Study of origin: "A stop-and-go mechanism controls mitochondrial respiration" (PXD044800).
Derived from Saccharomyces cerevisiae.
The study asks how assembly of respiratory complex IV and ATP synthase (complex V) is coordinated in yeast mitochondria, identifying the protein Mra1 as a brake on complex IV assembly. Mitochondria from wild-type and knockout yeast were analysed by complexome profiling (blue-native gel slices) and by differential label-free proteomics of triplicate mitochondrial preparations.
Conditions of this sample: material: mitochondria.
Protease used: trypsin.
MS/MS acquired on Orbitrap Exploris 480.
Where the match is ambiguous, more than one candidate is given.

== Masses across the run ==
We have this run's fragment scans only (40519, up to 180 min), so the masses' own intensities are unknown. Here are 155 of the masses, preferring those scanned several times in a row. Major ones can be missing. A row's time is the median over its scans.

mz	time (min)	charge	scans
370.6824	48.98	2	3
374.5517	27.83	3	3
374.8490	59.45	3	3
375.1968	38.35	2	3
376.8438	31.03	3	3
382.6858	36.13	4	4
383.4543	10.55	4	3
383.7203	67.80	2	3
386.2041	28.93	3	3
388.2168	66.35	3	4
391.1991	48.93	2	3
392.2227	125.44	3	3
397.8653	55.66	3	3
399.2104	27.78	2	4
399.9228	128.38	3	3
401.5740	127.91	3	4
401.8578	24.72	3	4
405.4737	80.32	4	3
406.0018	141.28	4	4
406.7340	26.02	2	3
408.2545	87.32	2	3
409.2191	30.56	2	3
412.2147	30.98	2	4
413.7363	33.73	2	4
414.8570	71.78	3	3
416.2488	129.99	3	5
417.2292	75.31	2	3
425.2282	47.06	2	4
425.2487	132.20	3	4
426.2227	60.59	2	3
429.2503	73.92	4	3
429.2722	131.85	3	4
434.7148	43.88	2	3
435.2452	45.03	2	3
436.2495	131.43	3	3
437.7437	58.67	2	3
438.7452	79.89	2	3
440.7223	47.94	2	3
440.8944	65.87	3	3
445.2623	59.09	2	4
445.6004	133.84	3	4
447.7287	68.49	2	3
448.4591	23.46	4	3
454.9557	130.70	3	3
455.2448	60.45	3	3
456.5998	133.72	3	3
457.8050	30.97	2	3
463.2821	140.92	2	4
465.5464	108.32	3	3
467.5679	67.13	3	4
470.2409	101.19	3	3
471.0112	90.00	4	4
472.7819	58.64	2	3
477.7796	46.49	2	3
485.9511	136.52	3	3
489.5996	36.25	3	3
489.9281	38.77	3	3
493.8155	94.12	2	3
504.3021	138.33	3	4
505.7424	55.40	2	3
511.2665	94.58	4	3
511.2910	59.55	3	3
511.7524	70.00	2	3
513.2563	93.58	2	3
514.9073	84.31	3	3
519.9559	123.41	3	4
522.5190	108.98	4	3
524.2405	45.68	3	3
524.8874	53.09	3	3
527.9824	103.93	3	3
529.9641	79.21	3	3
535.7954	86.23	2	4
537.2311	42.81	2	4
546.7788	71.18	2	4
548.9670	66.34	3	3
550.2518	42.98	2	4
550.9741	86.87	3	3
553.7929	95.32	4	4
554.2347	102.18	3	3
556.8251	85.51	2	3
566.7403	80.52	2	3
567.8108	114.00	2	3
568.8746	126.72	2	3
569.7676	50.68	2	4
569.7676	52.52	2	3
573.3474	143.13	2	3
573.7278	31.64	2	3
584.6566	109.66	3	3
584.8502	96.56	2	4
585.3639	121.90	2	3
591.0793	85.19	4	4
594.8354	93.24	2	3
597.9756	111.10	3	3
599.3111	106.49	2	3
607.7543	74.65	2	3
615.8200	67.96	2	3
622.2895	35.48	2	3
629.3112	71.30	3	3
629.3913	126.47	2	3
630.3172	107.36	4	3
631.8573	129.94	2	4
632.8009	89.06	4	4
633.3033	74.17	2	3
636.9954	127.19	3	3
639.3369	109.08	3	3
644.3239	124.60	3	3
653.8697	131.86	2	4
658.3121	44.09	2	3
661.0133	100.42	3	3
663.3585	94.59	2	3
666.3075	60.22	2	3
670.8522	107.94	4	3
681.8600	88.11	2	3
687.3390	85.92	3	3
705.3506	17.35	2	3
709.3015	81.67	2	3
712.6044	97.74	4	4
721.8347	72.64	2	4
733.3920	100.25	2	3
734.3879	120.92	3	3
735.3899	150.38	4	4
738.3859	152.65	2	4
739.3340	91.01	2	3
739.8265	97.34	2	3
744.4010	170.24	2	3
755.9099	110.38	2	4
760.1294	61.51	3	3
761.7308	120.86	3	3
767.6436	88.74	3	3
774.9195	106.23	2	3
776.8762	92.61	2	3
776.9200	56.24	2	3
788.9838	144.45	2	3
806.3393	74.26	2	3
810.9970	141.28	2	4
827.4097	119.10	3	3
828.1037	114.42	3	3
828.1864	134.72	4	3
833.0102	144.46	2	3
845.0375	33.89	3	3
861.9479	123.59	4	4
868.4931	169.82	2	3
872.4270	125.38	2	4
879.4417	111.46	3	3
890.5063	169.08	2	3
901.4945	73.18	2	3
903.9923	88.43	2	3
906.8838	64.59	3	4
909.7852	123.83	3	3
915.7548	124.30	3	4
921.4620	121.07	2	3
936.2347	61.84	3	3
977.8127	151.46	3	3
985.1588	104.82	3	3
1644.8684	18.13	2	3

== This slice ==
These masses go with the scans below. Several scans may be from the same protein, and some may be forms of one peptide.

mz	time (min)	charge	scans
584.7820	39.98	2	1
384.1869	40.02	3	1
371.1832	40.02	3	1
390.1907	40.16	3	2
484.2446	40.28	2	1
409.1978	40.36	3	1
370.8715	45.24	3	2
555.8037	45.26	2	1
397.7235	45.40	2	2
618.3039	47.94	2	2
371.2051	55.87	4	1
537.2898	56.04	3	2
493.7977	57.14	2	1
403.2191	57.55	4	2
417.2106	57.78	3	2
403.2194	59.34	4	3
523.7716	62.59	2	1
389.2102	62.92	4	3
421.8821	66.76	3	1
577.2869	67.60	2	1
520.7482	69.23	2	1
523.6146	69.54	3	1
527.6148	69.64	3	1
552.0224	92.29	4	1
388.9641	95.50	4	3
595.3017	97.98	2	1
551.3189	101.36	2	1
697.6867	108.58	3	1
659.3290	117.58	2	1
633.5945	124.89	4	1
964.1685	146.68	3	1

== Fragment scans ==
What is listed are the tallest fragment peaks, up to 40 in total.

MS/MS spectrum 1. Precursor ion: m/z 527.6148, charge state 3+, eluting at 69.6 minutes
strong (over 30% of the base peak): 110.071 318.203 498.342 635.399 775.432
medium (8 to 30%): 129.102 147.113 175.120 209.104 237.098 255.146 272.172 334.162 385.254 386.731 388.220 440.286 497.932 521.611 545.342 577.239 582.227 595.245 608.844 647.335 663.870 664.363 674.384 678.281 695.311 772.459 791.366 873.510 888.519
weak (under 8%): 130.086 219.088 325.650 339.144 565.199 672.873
Proposed sequence: (+27.99)-AHQTELTHHLLPR [strong]
Fragment matches:
* 110.071 = immonium H
* 175.120 = y1+
* 209.104 = a2+
* 219.088 = b2-H2O+
* 237.098 = b2+
* 255.146 = y2-NH3+
* 272.172 = y2+
* 318.203 = y5++
* 385.254 = y3+
* 386.731 = y6++
* 498.342 = y4+
* 521.611 = precursor-H2O+++
* 577.239 = b5-H2O+
* 595.245 = b5+
* 608.844 = y10++
* 635.399 = y5+
* 663.870 = y11-H2O++
* 664.363 = y11-NH3++
* 672.873 = y11++
* 772.459 = y6+
* 791.366 = b7-H2O+
* 873.510 = y7+

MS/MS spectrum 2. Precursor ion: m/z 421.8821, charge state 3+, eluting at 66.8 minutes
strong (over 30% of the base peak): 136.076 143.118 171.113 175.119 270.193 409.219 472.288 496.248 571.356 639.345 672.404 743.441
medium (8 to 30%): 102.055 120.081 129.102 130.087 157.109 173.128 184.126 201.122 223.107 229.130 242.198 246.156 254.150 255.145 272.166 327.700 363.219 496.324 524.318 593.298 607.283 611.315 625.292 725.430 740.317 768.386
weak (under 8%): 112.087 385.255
Proposed sequence: no peptide assigned

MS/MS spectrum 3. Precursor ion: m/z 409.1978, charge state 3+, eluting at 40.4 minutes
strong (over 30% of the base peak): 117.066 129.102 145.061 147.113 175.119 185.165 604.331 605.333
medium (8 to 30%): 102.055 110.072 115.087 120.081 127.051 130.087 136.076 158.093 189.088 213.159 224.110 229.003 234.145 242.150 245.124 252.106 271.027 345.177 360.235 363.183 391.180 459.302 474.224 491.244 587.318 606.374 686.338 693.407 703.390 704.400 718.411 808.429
Proposed sequence: GSGSEDSFVK(+57.02)R [strong]
Fragment matches:
* 102.055 = immonium E
* 117.066 = a2+
* 120.081 = immonium F
* 127.051 = b2-H2O+
* 145.061 = b2+
* 158.093 = y1-NH3+
* 175.119 = y1+
* 360.235 = y2+
* 459.302 = y3+
* 606.374 = y4+
* 693.407 = y5+
* 808.429 = y6+

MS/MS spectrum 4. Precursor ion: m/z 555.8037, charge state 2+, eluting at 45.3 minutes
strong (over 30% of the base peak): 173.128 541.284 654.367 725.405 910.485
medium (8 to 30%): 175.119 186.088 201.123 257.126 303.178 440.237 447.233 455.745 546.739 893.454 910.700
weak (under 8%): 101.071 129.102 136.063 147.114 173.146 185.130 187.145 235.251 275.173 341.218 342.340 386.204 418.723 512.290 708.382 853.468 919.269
Proposed sequence: SIGQAITHQR [very strong]
Fragment matches:
* 101.071 = immonium Q
* 173.128 = a2+
* 175.119 = y1+
* 185.130 = int(AI)
* 186.088 = int(GQ)
* 201.123 = b2+
* 257.126 = int(GQA)
* 303.178 = y2+
* 386.204 = b4+
* 418.723 = y7-NH3++
* 440.237 = y3+
* 447.233 = y8-NH3++
* 455.745 = y8++
* 512.290 = y9++
* 541.284 = y4+
* 654.367 = y5+
* 708.382 = y6-NH3+
* 725.405 = y6+
* 853.468 = y7+
* 893.454 = y8-NH3+
* 910.485 = y8+

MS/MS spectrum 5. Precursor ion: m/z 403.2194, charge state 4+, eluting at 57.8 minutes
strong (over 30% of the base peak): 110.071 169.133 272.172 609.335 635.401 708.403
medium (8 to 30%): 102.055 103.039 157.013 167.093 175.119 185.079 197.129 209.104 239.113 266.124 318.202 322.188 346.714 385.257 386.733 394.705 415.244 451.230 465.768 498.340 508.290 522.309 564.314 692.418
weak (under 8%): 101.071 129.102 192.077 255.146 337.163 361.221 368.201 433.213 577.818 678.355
Proposed sequence: no peptide assigned

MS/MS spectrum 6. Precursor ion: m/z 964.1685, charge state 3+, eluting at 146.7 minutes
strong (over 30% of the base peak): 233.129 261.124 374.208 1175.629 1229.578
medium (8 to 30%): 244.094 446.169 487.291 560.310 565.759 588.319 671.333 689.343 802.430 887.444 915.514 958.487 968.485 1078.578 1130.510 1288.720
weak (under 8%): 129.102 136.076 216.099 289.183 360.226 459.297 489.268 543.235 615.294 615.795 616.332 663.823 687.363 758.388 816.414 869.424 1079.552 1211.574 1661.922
Proposed sequence: NEW(+15.99)IKAQEDVPYLLPYILEAEAAAK [strong]
Fragment matches:
* 129.102 = y1-H2O+
* 136.076 = immonium Y
* 216.099 = a2+
* 233.129 = int(PY-CO)
* 244.094 = b2+
* 261.124 = int(PY)
* 289.183 = y3+
* 360.226 = y4+
* 374.208 = int(PYL)
* 446.169 = b3+
* 487.291 = int(PYLL)
* 489.268 = y5+
* 560.310 = y6+
* 565.759 = b9++
* 588.319 = y11++
* 615.294 = b10++
* 615.795 = b10++ iso1
* 616.332 = int(PYILE)
* 663.823 = b11++
* 671.333 = y7-H2O+
* 689.343 = y7+
* 758.388 = b6+
* 802.430 = y8+
* 869.424 = b7-NH3+
* 915.514 = y9+
* 958.487 = precursor-NH3+++
* 1078.578 = y10+
* 1130.510 = b9+
* 1175.629 = y11+
* 1211.574 = b10-H2O+
* 1229.578 = b10+
* 1288.720 = y12+
* 1661.922 = y15+

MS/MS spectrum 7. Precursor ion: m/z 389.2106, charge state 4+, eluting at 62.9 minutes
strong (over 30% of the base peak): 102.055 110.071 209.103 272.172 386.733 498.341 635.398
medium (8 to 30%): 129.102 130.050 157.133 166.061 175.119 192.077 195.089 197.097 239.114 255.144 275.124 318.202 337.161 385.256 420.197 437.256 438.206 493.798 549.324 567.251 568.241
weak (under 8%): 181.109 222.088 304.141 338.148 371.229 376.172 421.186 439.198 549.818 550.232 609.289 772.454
Compared with scan 1, the neutral mass is about 27.01 Da lighter. The peaks in common include that scan's y1+, y2+, y3+, y4+, y5+, y5++, y6+ and y6++. Moved by the same mass: scan 1's b5+ to 568.241.
Proposed sequence: AHQ(+0.98)TELTHHLLPR [weak]; AHQTELTHHLLPR with an M+1 precursor [very weak]
Fragment matches, assuming the first:
* 102.055 = immonium E
* 110.071 = immonium H
* 175.119 = y1+
* 181.109 = a2+
* 209.103 = b2+
* 239.114 = int(TH)
* 255.144 = y2-NH3+
* 272.172 = y2+
* 275.124 = int(HH)
* 318.202 = y5++
* 338.148 = b3+
* 376.172 = int(THH)
* 385.256 = y3+
* 386.733 = y6++
* 421.186 = b4-H2O+
* 437.256 = y7++
* 439.198 = b4+
* 493.798 = y8++
* 498.341 = y4+
* 568.241 = b5+
* 635.398 = y5+
* 772.454 = y6+

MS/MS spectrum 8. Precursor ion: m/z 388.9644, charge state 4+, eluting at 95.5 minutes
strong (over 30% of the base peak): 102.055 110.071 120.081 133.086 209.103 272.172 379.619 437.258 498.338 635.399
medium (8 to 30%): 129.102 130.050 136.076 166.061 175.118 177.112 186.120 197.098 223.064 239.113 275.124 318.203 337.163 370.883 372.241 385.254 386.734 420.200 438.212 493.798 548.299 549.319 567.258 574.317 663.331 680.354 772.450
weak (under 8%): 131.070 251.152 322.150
Against scan 1, this peptide measures about 27.99 Da lighter. Recurring here: that scan's y1+, y2+, y3+, y4+, y5+, y5++, y6+ and y6++. Shifted by that mass: that scan's b2+ to 209.103, b5+ to 567.258.
Proposed sequence: AHQTELTHHLLPR [very strong]
Fragment matches:
* 102.055 = immonium E
* 110.071 = immonium H
* 175.118 = y1+
* 209.103 = b2+
* 239.113 = int(TH)
* 251.152 = int(HL)
* 272.172 = y2+
* 275.124 = b5-H2O++
* 318.203 = y5++
* 337.163 = b3+
* 385.254 = y3+
* 386.734 = y6++
* 420.200 = b4-H2O+
* 437.258 = y7++
* 438.212 = b4+
* 493.798 = y8++
* 498.338 = y4+
* 549.319 = y9-H2O++
* 567.258 = b5+
* 635.399 = y5+
* 772.450 = y6+

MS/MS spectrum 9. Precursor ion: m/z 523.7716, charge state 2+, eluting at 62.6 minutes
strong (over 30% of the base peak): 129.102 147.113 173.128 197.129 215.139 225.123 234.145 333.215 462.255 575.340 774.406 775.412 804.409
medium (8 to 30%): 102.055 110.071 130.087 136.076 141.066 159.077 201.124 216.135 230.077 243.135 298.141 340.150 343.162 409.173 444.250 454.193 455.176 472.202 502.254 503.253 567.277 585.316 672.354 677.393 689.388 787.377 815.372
Proposed sequence: ELDNIEVSK [very strong]
Fragment matches:
* 102.055 = a1+
* 129.102 = y1-H2O+
* 130.087 = y1-NH3+
* 147.113 = y1+
* 215.139 = a2+
* 216.135 = y2-H2O+
* 225.123 = b2-H2O+
* 230.077 = int(DN)
* 234.145 = y2+
* 243.135 = b2+
* 333.215 = y3+
* 340.150 = b3-H2O+
* 343.162 = int(LDN)
* 454.193 = b4-H2O+
* 455.176 = b4-NH3+
* 462.255 = y4+
* 472.202 = b4+
* 567.277 = b5-H2O+
* 575.340 = y5+
* 672.354 = y6-NH3+
* 689.388 = y6+
* 787.377 = y7-NH3+
* 804.409 = y7+

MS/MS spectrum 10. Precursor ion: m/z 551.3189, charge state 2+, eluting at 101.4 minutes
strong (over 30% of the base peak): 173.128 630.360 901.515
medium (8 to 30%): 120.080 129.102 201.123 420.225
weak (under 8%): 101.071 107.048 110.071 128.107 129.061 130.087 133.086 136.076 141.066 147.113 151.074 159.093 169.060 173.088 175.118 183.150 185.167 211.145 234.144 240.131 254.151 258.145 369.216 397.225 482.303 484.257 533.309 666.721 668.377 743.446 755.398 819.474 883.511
Proposed sequence: TVGTLPIWSK [very strong]
Fragment matches:
* 129.102 = y1-H2O+
* 130.087 = y1-NH3+
* 147.113 = y1+
* 159.093 = immonium W
* 173.128 = a2+
* 183.150 = int(LP-CO)
* 201.123 = b2+
* 211.145 = int(LP)
* 234.144 = y2+
* 240.131 = b3-H2O+
* 258.145 = b3+
* 369.216 = int(GTLP)
* 397.225 = int(PIW)
* 420.225 = y3+
* 484.257 = int(PIWS)
* 533.309 = y4+
* 630.360 = y5+
* 743.446 = y6+
* 883.511 = y8-H2O+
* 901.515 = y8+

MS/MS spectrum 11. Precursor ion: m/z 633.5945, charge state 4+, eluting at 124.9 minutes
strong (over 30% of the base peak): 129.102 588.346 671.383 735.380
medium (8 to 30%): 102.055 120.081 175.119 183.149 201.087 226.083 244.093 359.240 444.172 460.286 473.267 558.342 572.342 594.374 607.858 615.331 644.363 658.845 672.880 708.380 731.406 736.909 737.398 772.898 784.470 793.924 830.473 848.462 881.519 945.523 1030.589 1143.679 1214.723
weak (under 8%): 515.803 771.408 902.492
Proposed sequence: KLGLKFDDLIAEENPIM(+15.99)QTALR [very strong]
Fragment matches:
* 102.055 = immonium E
* 120.081 = immonium F
* 175.119 = y1+
* 201.087 = int(AE)
* 226.083 = int(EN-H2O)
* 244.093 = int(EN)
* 359.240 = y3+
* 444.172 = int(AEEN)
* 460.286 = y4+
* 473.267 = y8++
* 515.803 = b9++
* 572.342 = b10++
* 588.346 = y5+
* 607.858 = b11++
* 671.383 = y6-CH4SO+
* 735.380 = y6+
* 736.909 = b13++
* 784.470 = b7-H2O+
* 793.924 = b14++
* 848.462 = y7+
* 881.519 = y8-CH4SO+
* 945.523 = y8+
* 1030.589 = b9+
* 1143.679 = b10+
* 1214.723 = b11+

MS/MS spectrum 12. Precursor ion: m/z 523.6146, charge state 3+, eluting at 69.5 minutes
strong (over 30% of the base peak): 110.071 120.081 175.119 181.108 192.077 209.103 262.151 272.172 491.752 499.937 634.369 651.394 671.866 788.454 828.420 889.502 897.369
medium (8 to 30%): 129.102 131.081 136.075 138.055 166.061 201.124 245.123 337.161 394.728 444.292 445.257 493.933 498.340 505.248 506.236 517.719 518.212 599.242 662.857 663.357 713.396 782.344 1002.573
Against scan 8, the neutral mass is about 15.99 Da heavier. The peaks in common include that scan's b2+, b3+, y1+, y2+ and y4+. Shifted by that mass, divided by the ion's charge: that scan's y5+ to 651.394, y6+ to 788.454, y6++ to 394.728, y7++ to 445.257.
Proposed sequence: AHQTELTHH(+15.99)LLPR [strong]
Fragment matches:
* 110.071 = immonium H
* 175.119 = y1+
* 181.108 = a2+
* 209.103 = b2+
* 272.172 = y2+
* 337.161 = b3+
* 394.728 = y6++
* 445.257 = y7++
* 498.340 = y4+
* 499.937 = y12+++
* 634.369 = y5-NH3+
* 651.394 = y5+
* 671.866 = y11-H2O++
* 788.454 = y6+
* 889.502 = y7+

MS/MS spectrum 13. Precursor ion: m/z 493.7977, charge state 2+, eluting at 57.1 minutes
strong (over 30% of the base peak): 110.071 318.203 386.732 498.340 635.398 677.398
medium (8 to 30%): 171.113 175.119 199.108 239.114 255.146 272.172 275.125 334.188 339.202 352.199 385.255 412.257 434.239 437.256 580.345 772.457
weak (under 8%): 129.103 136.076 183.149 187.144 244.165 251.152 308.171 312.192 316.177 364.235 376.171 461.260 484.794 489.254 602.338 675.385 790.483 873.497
Relative to scan 8, this peptide measures about 566.25 Da lighter. The peaks in common include that scan's y2+, y3+, y4+, y5+, y5++, y6+, y6++ and y7++.
Proposed sequence: LTHHLLPR [very strong]
Fragment matches:
* 110.071 = immonium H
* 175.119 = y1+
* 187.144 = a2+
* 239.114 = int(TH)
* 251.152 = int(HL)
* 255.146 = y2-NH3+
* 272.172 = y2+
* 275.125 = int(HH)
* 318.203 = y5++
* 334.188 = b3-H2O+
* 352.199 = b3+
* 364.235 = int(HLL)
* 376.171 = int(THH)
* 385.255 = y3+
* 386.732 = y6++
* 437.256 = y7++
* 461.260 = a4+
* 484.794 = precursor-H2O++
* 489.254 = b4+
* 498.340 = y4+
* 602.338 = b5+
* 635.398 = y5+
* 772.457 = y6+
* 873.497 = y7+

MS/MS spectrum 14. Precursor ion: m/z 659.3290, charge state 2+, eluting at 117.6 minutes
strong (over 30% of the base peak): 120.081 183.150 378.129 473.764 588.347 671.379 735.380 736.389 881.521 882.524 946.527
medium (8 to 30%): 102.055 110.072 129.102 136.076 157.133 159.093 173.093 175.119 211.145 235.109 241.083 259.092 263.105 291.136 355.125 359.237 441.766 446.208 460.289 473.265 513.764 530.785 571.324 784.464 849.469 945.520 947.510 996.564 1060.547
Compared with scan 11, this peptide measures about 1213.71 Da lighter. Shared peaks include scan 11's y1+, y3+, y4+, y5+, y6+, y8+ and y8++.
Proposed sequence: EENPIM(+15.99)QTALR [very strong]
Fragment matches:
* 102.055 = a1+
* 175.119 = y1+
* 241.083 = b2-H2O+
* 259.092 = b2+
* 355.125 = b3-H2O+
* 359.237 = y3+
* 460.289 = y4+
* 473.265 = y8++
* 571.324 = y5-NH3+
* 588.347 = y5+
* 735.380 = y6+
* 784.464 = y7-CH4SO+
* 881.521 = y8-CH4SO+
* 945.520 = y8+

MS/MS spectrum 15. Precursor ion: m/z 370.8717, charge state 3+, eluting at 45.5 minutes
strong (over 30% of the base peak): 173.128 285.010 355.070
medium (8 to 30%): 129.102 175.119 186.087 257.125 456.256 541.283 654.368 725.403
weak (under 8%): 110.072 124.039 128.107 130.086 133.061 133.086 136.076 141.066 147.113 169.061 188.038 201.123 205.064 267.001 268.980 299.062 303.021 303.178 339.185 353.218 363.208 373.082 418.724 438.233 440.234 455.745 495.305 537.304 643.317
The same neutral mass as scan 4, in a different charge state and at about the same time. Shared peaks include scan 4's b2+, y1+, y2+, y3+, y4+, y5+, y6+ and y8++.
Proposed sequence: SIGQAITHQR [very strong]
Fragment matches:
* 110.072 = immonium H
* 173.128 = a2+
* 175.119 = y1+
* 201.123 = b2+
* 257.125 = int(GQA)
* 303.178 = y2+
* 363.208 = y6++
* 418.724 = y7-NH3++
* 440.234 = y3+
* 455.745 = y8++
* 541.283 = y4+
* 654.368 = y5+
* 725.403 = y6+

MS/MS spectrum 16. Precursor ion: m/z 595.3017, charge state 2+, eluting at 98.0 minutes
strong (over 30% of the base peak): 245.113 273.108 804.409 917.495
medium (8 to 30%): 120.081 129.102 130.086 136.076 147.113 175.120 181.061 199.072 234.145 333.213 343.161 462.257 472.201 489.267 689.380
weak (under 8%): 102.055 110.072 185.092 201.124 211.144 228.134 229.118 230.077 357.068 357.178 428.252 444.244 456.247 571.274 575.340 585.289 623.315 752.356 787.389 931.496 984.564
Proposed sequence: unassigned

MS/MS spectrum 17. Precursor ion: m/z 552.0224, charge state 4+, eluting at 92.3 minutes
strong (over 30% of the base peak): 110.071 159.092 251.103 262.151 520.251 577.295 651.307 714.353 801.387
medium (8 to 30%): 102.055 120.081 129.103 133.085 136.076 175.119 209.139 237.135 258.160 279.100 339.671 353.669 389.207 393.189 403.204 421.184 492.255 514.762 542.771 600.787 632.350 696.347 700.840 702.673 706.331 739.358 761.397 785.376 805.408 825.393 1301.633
Proposed sequence: VPEGHVWVTGDNLSHSLDSR [very strong]
Fragment matches:
* 102.055 = immonium E
* 110.071 = immonium H
* 159.092 = immonium W
* 175.119 = y1+
* 209.139 = int(HV-CO)
* 237.135 = int(HV)
* 262.151 = y2+
* 403.204 = b7++
* 421.184 = int(PEGH)
* 492.255 = a5+
* 514.762 = y9++
* 520.251 = b5+
* 577.295 = y5+
* 600.787 = y11++
* 651.307 = y12++
* 696.347 = y6-H2O+
* 700.840 = y13++
* 702.673 = y19+++
* 706.331 = int(PEGHVW)
* 714.353 = y6+
* 785.376 = y14-NH3++
* 801.387 = y7+
* 805.408 = b7+
* 1301.633 = y12+

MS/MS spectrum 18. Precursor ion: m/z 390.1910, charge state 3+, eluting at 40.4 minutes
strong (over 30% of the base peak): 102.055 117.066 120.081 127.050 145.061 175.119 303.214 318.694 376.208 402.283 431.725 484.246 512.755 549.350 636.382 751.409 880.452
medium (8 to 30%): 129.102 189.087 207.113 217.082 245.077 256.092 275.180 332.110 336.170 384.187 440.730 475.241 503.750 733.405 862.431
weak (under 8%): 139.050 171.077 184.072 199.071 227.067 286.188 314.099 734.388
Relative to scan 3, the neutral mass is about 57.02 Da lighter. Shared peaks include that scan's b2+ and y1+. Shifted by that mass: scan 3's y2+ to 303.214, y3+ to 402.283, y4+ to 549.350, y5+ to 636.382, y6+ to 751.409.
Proposed sequence: GSGSEDSFVKR [very strong]
Fragment matches:
* 102.055 = immonium E
* 117.066 = a2+
* 120.081 = immonium F
* 127.050 = b2-H2O+
* 145.061 = b2+
* 175.119 = y1+
* 184.072 = b3-H2O+
* 189.087 = int(SE-CO)
* 199.071 = int(SE-H2O)
* 217.082 = int(SE)
* 227.067 = int(ED-H2O)
* 245.077 = int(ED)
* 275.180 = y4++
* 286.188 = y2-NH3+
* 303.214 = y2+
* 314.099 = int(SED-H2O)
* 318.694 = y5++
* 332.110 = int(SED)
* 376.208 = y6++
* 384.187 = precursor-H2O+++
* 402.283 = y3+
* 431.725 = y7-H2O++
* 440.730 = y7++
* 475.241 = y8-H2O++
* 484.246 = y8++
* 503.750 = y9-H2O++
* 512.755 = y9++
* 549.350 = y4+
* 636.382 = y5+
* 733.405 = y6-H2O+
* 734.388 = y6-NH3+
* 751.409 = y6+
* 880.452 = y7+

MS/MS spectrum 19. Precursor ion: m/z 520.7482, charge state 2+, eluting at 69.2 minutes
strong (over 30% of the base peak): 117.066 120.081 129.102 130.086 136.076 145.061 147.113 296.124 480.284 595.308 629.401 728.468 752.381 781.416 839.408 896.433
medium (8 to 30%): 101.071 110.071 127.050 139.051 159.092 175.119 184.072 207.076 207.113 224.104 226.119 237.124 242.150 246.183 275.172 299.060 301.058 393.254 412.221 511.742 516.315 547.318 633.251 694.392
Proposed sequence: no reliable match

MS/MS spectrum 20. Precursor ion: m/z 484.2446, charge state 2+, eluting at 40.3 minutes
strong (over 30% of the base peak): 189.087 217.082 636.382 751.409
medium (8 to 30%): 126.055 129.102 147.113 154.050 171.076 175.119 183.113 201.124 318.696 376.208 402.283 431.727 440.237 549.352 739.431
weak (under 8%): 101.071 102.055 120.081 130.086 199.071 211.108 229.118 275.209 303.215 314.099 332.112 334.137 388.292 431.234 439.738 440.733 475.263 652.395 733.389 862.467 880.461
Against scan 18, this peptide measures about 201.08 Da lighter. Shared peaks include that scan's y3+, y4+, y5+, y5++, y6+, y6++, y7+ and y7++.
Proposed sequence: SEDSFVKR [very strong]
Fragment matches:
* 102.055 = immonium E
* 120.081 = immonium F
* 175.119 = y1+
* 189.087 = a2+
* 199.071 = b2-H2O+
* 217.082 = b2+
* 303.215 = y2+
* 314.099 = b3-H2O+
* 318.696 = y5++
* 332.112 = b3+
* 376.208 = y6++
* 402.283 = y3+
* 431.727 = y7-H2O++
* 440.733 = y7++
* 549.352 = y4+
* 636.382 = y5+
* 751.409 = y6+
* 880.461 = y7+

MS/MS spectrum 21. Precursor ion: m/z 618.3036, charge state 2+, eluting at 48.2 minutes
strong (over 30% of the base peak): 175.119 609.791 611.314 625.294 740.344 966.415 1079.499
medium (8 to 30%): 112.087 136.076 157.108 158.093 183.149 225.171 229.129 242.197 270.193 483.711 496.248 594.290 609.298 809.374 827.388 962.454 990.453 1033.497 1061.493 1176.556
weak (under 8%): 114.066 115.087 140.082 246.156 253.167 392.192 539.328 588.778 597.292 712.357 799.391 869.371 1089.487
Proposed sequence: RLPEDESYAR [very strong]
Fragment matches:
* 112.087 = immonium R-NH3
* 136.076 = immonium Y
* 157.108 = y1-H2O+
* 158.093 = y1-NH3+
* 175.119 = y1+
* 229.129 = y2-NH3+
* 242.197 = a2+
* 246.156 = y2+
* 253.167 = b2-NH3+
* 270.193 = b2+
* 392.192 = y3-NH3+
* 483.711 = y8++
* 496.248 = y4+
* 594.290 = b5-NH3+
* 609.298 = precursor-H2O++
* 609.791 = precursor-NH3++
* 611.314 = b5+
* 625.294 = y5+
* 799.391 = a7+
* 809.374 = b7-H2O+
* 827.388 = b7+
* 869.371 = y7+
* 962.454 = a8+
* 966.415 = y8+
* 990.453 = b8+
* 1033.497 = a9+
* 1061.493 = b9+
* 1079.499 = y9+

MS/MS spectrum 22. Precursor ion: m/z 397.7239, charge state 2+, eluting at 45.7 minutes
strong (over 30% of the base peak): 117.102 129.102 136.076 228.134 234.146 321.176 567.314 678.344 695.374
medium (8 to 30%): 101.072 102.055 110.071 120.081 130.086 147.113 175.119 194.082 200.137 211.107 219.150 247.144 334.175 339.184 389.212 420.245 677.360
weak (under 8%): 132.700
Proposed sequence: VQFVSSK [very strong]
Fragment matches:
* 101.072 = immonium Q
* 120.081 = immonium F
* 129.102 = y1-H2O+
* 130.086 = y1-NH3+
* 147.113 = y1+
* 200.137 = a2+
* 211.107 = b2-NH3+
* 219.150 = int(FV-CO)
* 228.134 = b2+
* 234.146 = y2+
* 247.144 = int(FV)
* 321.176 = y3+
* 334.175 = int(FVS)
* 339.184 = y6-H2O++
* 389.212 = precursor-NH3++
* 420.245 = y4+
* 567.314 = y5+
* 677.360 = y6-H2O+
* 678.344 = y6-NH3+
* 695.374 = y6+

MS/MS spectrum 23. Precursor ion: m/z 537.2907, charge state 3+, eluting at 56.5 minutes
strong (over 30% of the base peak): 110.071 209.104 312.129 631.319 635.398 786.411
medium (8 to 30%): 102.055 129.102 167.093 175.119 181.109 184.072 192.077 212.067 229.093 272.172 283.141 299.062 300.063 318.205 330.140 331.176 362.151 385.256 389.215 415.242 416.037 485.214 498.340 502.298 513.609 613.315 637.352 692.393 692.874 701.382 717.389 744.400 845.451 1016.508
Against scan 8, the neutral mass is about 57.02 Da heavier. Shared peaks include that scan's b2+, y1+, y2+, y3+, y4+, y5+ and y5++. Moved by the same mass, divided by the ion's charge: that scan's y6++ to 415.242.
Proposed sequence: AHQTELTH(+57.02)HLLPR [strong]
Fragment matches:
* 102.055 = immonium E
* 110.071 = immonium H
* 175.119 = y1+
* 181.109 = a2+
* 209.104 = b2+
* 272.172 = y2+
* 318.205 = y5++
* 385.256 = y3+
* 415.242 = y6++
* 498.340 = y4+
* 513.609 = y12+++
* 613.315 = b10++
* 635.398 = y5+
* 637.352 = y10++
* 692.874 = y11-NH3++
* 701.382 = y11++

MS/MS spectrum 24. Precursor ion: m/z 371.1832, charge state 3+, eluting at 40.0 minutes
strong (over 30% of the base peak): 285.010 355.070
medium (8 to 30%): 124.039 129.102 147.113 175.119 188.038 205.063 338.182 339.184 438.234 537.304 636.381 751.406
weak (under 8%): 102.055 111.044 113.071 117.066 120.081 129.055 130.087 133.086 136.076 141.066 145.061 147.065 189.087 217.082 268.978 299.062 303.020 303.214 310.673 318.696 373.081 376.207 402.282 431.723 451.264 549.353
Relative to scan 18, the neutral mass is about 57.02 Da lighter. Recurring here: scan 18's y1+, y2+, y3+, y4+, y5+, y5++, y6+ and y6++.
Proposed sequence: SGSEDSFVKR [very strong]
Fragment matches:
* 102.055 = immonium E
* 117.066 = a2+
* 120.081 = immonium F
* 145.061 = b2+
* 175.119 = y1+
* 303.214 = y2+
* 318.696 = y5++
* 376.207 = y6++
* 402.282 = y3+
* 431.723 = y7-H2O++
* 549.353 = y4+
* 636.381 = y5+
* 751.406 = y6+

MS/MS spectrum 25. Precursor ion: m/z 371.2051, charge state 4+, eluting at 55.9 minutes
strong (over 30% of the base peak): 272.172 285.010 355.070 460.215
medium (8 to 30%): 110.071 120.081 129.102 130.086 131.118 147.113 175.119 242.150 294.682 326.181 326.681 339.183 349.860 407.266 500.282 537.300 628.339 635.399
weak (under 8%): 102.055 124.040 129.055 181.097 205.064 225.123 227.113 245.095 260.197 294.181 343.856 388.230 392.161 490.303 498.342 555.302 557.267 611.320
Compared with scan 8, this peptide measures about 71.04 Da lighter. Recurring here: that scan's y1+, y2+, y4+ and y5+.
Proposed sequence: HQTELTHHLLPR [weak]
Fragment matches:
* 102.055 = immonium E
* 110.071 = immonium H
* 175.119 = y1+
* 272.172 = y2+
* 339.183 = a3+
* 498.342 = y4+
* 635.399 = y5+

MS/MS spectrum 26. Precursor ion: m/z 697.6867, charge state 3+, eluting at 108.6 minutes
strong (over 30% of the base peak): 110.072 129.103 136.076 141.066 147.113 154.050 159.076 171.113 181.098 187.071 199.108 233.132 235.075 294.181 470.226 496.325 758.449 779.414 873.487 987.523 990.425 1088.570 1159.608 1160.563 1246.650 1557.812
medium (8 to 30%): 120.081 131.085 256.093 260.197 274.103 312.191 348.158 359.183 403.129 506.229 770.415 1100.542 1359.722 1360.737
Proposed sequence: GESM(+15.99)LPTLSATNDYVHVLK [very strong]
Fragment matches:
* 110.072 = immonium H
* 129.103 = y1-H2O+
* 136.076 = immonium Y
* 147.113 = y1+
* 159.076 = a2+
* 171.113 = int(PT-CO)
* 181.098 = int(PT-H2O)
* 187.071 = b2+
* 199.108 = int(PT)
* 235.075 = int(SM(+15.99))
* 256.093 = b3-H2O+
* 260.197 = y2+
* 274.103 = b3+
* 294.181 = int(LPT-H2O)
* 312.191 = int(LPT)
* 348.158 = int(SM(+15.99)L)
* 403.129 = b4-H2O+
* 470.226 = b5-CH4SO+
* 496.325 = y4+
* 758.449 = y6+
* 770.415 = y14-H2O++
* 779.414 = y14++
* 873.487 = y7+
* 987.523 = y8+
* 1088.570 = y9+
* 1159.608 = y10+
* 1246.650 = y11+
* 1359.722 = y12+
* 1557.812 = y14+

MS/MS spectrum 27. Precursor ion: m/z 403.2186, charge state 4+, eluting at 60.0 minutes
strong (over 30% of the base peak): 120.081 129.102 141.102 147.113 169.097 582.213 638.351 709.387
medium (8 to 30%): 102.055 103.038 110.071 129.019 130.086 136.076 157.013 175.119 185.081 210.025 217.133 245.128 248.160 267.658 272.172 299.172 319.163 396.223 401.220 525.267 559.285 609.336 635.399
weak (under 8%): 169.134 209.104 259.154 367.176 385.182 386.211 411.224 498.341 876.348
Proposed sequence: AHQTELTH(+57.02)HLLPR [very weak]; AHQTE(+57.02)LTHHLLPR [very weak]
Fragment matches, assuming the first:
* 102.055 = immonium E
* 110.071 = immonium H
* 175.119 = y1+
* 209.104 = b2+
* 272.172 = y2+
* 498.341 = y4+
* 635.399 = y5+

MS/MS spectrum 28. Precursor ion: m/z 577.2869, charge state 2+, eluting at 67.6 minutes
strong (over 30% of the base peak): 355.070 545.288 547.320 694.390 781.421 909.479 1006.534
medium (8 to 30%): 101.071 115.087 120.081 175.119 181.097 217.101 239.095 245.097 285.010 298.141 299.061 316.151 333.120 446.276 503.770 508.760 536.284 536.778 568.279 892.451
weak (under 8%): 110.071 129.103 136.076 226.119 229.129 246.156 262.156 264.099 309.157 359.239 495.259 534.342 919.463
Proposed sequence: M(+15.99)PQSFTSIAR [very strong]
Fragment matches:
* 101.071 = immonium Q
* 120.081 = immonium F
* 175.119 = y1+
* 181.097 = b2-CH4SO+
* 217.101 = a2+
* 226.119 = int(PQ)
* 229.129 = y2-NH3+
* 245.097 = b2+
* 246.156 = y2+
* 309.157 = b3-CH4SO+
* 359.239 = y3+
* 446.276 = y4+
* 495.259 = y9-NH3++
* 503.770 = y9++
* 545.288 = precursor-CH4SO++
* 547.320 = y5+
* 568.279 = precursor-H2O++
* 694.390 = y6+
* 781.421 = y7+
* 892.451 = y8-NH3+
* 909.479 = y8+
* 1006.534 = y9+

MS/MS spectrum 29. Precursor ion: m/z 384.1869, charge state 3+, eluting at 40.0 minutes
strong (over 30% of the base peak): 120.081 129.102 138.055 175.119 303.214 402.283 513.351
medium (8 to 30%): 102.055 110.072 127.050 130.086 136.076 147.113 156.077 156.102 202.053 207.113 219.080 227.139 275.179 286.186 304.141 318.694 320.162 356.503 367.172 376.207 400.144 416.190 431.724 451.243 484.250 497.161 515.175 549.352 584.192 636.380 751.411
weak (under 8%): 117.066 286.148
Against scan 18, this peptide measures about 18.01 Da lighter. Recurring here: that scan's y3+, y4+, y4++, y5+, y5++, y6+, y6++ and y8++. Moved by the same mass: that scan's b2+ to 127.050.
Proposed sequence: GS(-18.01)GSEDSFVKR [moderate]; GSGSE(-18.01)DSFVKR [very weak]
Fragment matches, assuming the first:
* 102.055 = immonium E
* 120.081 = immonium F
* 127.050 = b2+
* 156.077 = a3+
* 175.119 = y1+
* 275.179 = y4++
* 286.186 = y2-NH3+
* 303.214 = y2+
* 318.694 = y5++
* 376.207 = y6++
* 400.144 = b5+
* 402.283 = y3+
* 431.724 = y7-H2O++
* 484.250 = y8++
* 497.161 = b6-H2O+
* 515.175 = b6+
* 549.352 = y4+
* 584.192 = b7-H2O+
* 636.380 = y5+
* 751.411 = y6+

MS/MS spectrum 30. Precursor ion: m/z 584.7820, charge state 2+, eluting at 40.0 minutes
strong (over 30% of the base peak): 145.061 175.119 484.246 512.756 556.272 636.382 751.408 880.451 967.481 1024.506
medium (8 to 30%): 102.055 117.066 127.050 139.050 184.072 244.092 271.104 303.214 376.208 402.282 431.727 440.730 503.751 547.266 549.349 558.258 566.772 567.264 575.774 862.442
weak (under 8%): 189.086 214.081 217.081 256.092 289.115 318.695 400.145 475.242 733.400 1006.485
Same neutral mass as scan 18, at another charge and at about the same time. The peaks in common include that scan's y5+, y5++, y6+, y6++, y7+, y7++, y8++ and y9++.
Proposed sequence: GSGSEDSFVKR [very strong]
Fragment matches:
* 102.055 = immonium E
* 117.066 = a2+
* 127.050 = b2-H2O+
* 145.061 = b2+
* 175.119 = y1+
* 184.072 = b3-H2O+
* 189.086 = int(SE-CO)
* 217.081 = int(SE)
* 271.104 = b4-H2O+
* 289.115 = b4+
* 303.214 = y2+
* 318.695 = y5++
* 376.208 = y6++
* 400.145 = b5-H2O+
* 402.282 = y3+
* 431.727 = y7-H2O++
* 440.730 = y7++
* 475.242 = y8-H2O++
* 484.246 = y8++
* 503.751 = y9-H2O++
* 512.756 = y9++
* 547.266 = y10-H2O++
* 549.349 = y4+
* 556.272 = y10++
* 575.774 = precursor-H2O++
* 636.382 = y5+
* 733.400 = y6-H2O+
* 751.408 = y6+
* 862.442 = y7-H2O+
* 880.451 = y7+
* 967.481 = y8+
* 1006.485 = y9-H2O+
* 1024.506 = y9+

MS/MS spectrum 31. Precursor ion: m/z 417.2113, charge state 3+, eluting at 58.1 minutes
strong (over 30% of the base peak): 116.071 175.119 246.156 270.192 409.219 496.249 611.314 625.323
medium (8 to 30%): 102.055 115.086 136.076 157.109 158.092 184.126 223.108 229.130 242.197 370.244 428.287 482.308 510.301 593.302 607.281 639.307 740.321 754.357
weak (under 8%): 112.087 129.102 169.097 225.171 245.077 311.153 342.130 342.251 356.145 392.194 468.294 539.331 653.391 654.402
Compared with scan 21, the neutral mass is about 14.02 Da heavier. Recurring here: that scan's b2+, y1+, y2+ and y4+. Shifted by that mass: scan 21's b5+ to 625.323.
Proposed sequence: RLPE(+14.02)DESYAR [strong]
Fragment matches:
* 102.055 = immonium E
* 112.087 = immonium R-NH3
* 136.076 = immonium Y
* 157.109 = y1-H2O+
* 158.092 = y1-NH3+
* 175.119 = y1+
* 184.126 = b3++
* 229.130 = y2-NH3+
* 242.197 = a2+
* 245.077 = int(DE)
* 246.156 = y2+
* 270.192 = b2+
* 356.145 = int(PE(+14.02)D)
* 392.194 = y3-NH3+
* 409.219 = y3+
* 482.308 = a4+
* 496.249 = y4+
* 510.301 = b4+
* 607.281 = y5-H2O+
* 625.323 = b5+
* 740.321 = y6+

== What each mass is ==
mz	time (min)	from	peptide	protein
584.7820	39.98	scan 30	GSGSEDSFVKR	INH1
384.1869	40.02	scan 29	GS(-18.01)GSEDSFVKR (site uncertain)	INH1
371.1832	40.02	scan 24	SGSEDSFVKR	INH1
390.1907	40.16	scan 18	GSGSEDSFVKR	INH1
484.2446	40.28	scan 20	SEDSFVKR	INH1
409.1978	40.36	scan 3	GSGSEDSFVK(+57.02)R	INH1
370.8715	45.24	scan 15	SIGQAITHQR	AIM39
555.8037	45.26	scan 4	SIGQAITHQR	AIM39
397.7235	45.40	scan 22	VQFVSSK	FMP52
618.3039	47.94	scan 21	RLPEDESYAR	QCR7
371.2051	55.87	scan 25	HQTELTHHLLPR (uncertain)	QCR7, if the peptide is right
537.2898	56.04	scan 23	AHQTELTH(+57.02)HLLPR	QCR7
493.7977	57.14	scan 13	LTHHLLPR	QCR7
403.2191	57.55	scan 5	unassigned	-
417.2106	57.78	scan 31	RLPE(+14.02)DESYAR	QCR7
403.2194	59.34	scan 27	AHQTELTH(+57.02)HLLPR (only a guess)	QCR7, if the peptide is right
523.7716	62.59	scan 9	ELDNIEVSK	QCR7
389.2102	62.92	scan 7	AHQ(+0.98)TELTHHLLPR (uncertain)	QCR7
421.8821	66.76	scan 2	unassigned	-
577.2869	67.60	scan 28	M(+15.99)PQSFTSIAR	QCR7
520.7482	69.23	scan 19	unassigned	-
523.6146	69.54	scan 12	AHQTELTHH(+15.99)LLPR	QCR7
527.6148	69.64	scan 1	(+27.99)-AHQTELTHHLLPR	QCR7
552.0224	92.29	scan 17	VPEGHVWVTGDNLSHSLDSR	IMP1
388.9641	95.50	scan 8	AHQTELTHHLLPR	QCR7
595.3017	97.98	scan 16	unassigned	-
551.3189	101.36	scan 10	TVGTLPIWSK	IMP1
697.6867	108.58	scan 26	GESM(+15.99)LPTLSATNDYVHVLK	IMP1
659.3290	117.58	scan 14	EENPIM(+15.99)QTALR	QCR7
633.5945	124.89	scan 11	KLGLKFDDLIAEENPIM(+15.99)QTALR	QCR7
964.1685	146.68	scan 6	NEW(+15.99)IKAQEDVPYLLPYILEAEAAAK	QCR7

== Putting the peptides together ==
- Scans 1, 6, 7, 8, 9, 11, 12, 13, 14, 21, 23, 28 and 31: 8 peptides of Cytochrome b-c1 complex subunit 7, mitochondrial (QCR7, P00128). These scans cover residues 1-10, 40-71, 78-115 and 119-127 of its 127 residues. Scans 25 and 27 may belong here too.
- Scans 3, 18, 20, 24, 29 and 30: 3 peptides of F(1)-ATPase inhibitor IF(1), mitochondrial (INH1, P01097). These scans cover residues 32-42 of its 85 residues.
- Scans 10, 17 and 26: 3 peptides of Mitochondrial inner membrane protease subunit 1 (IMP1, P28627). These scans cover residues 2-11, 38-56 and 121-140 of its 190 residues.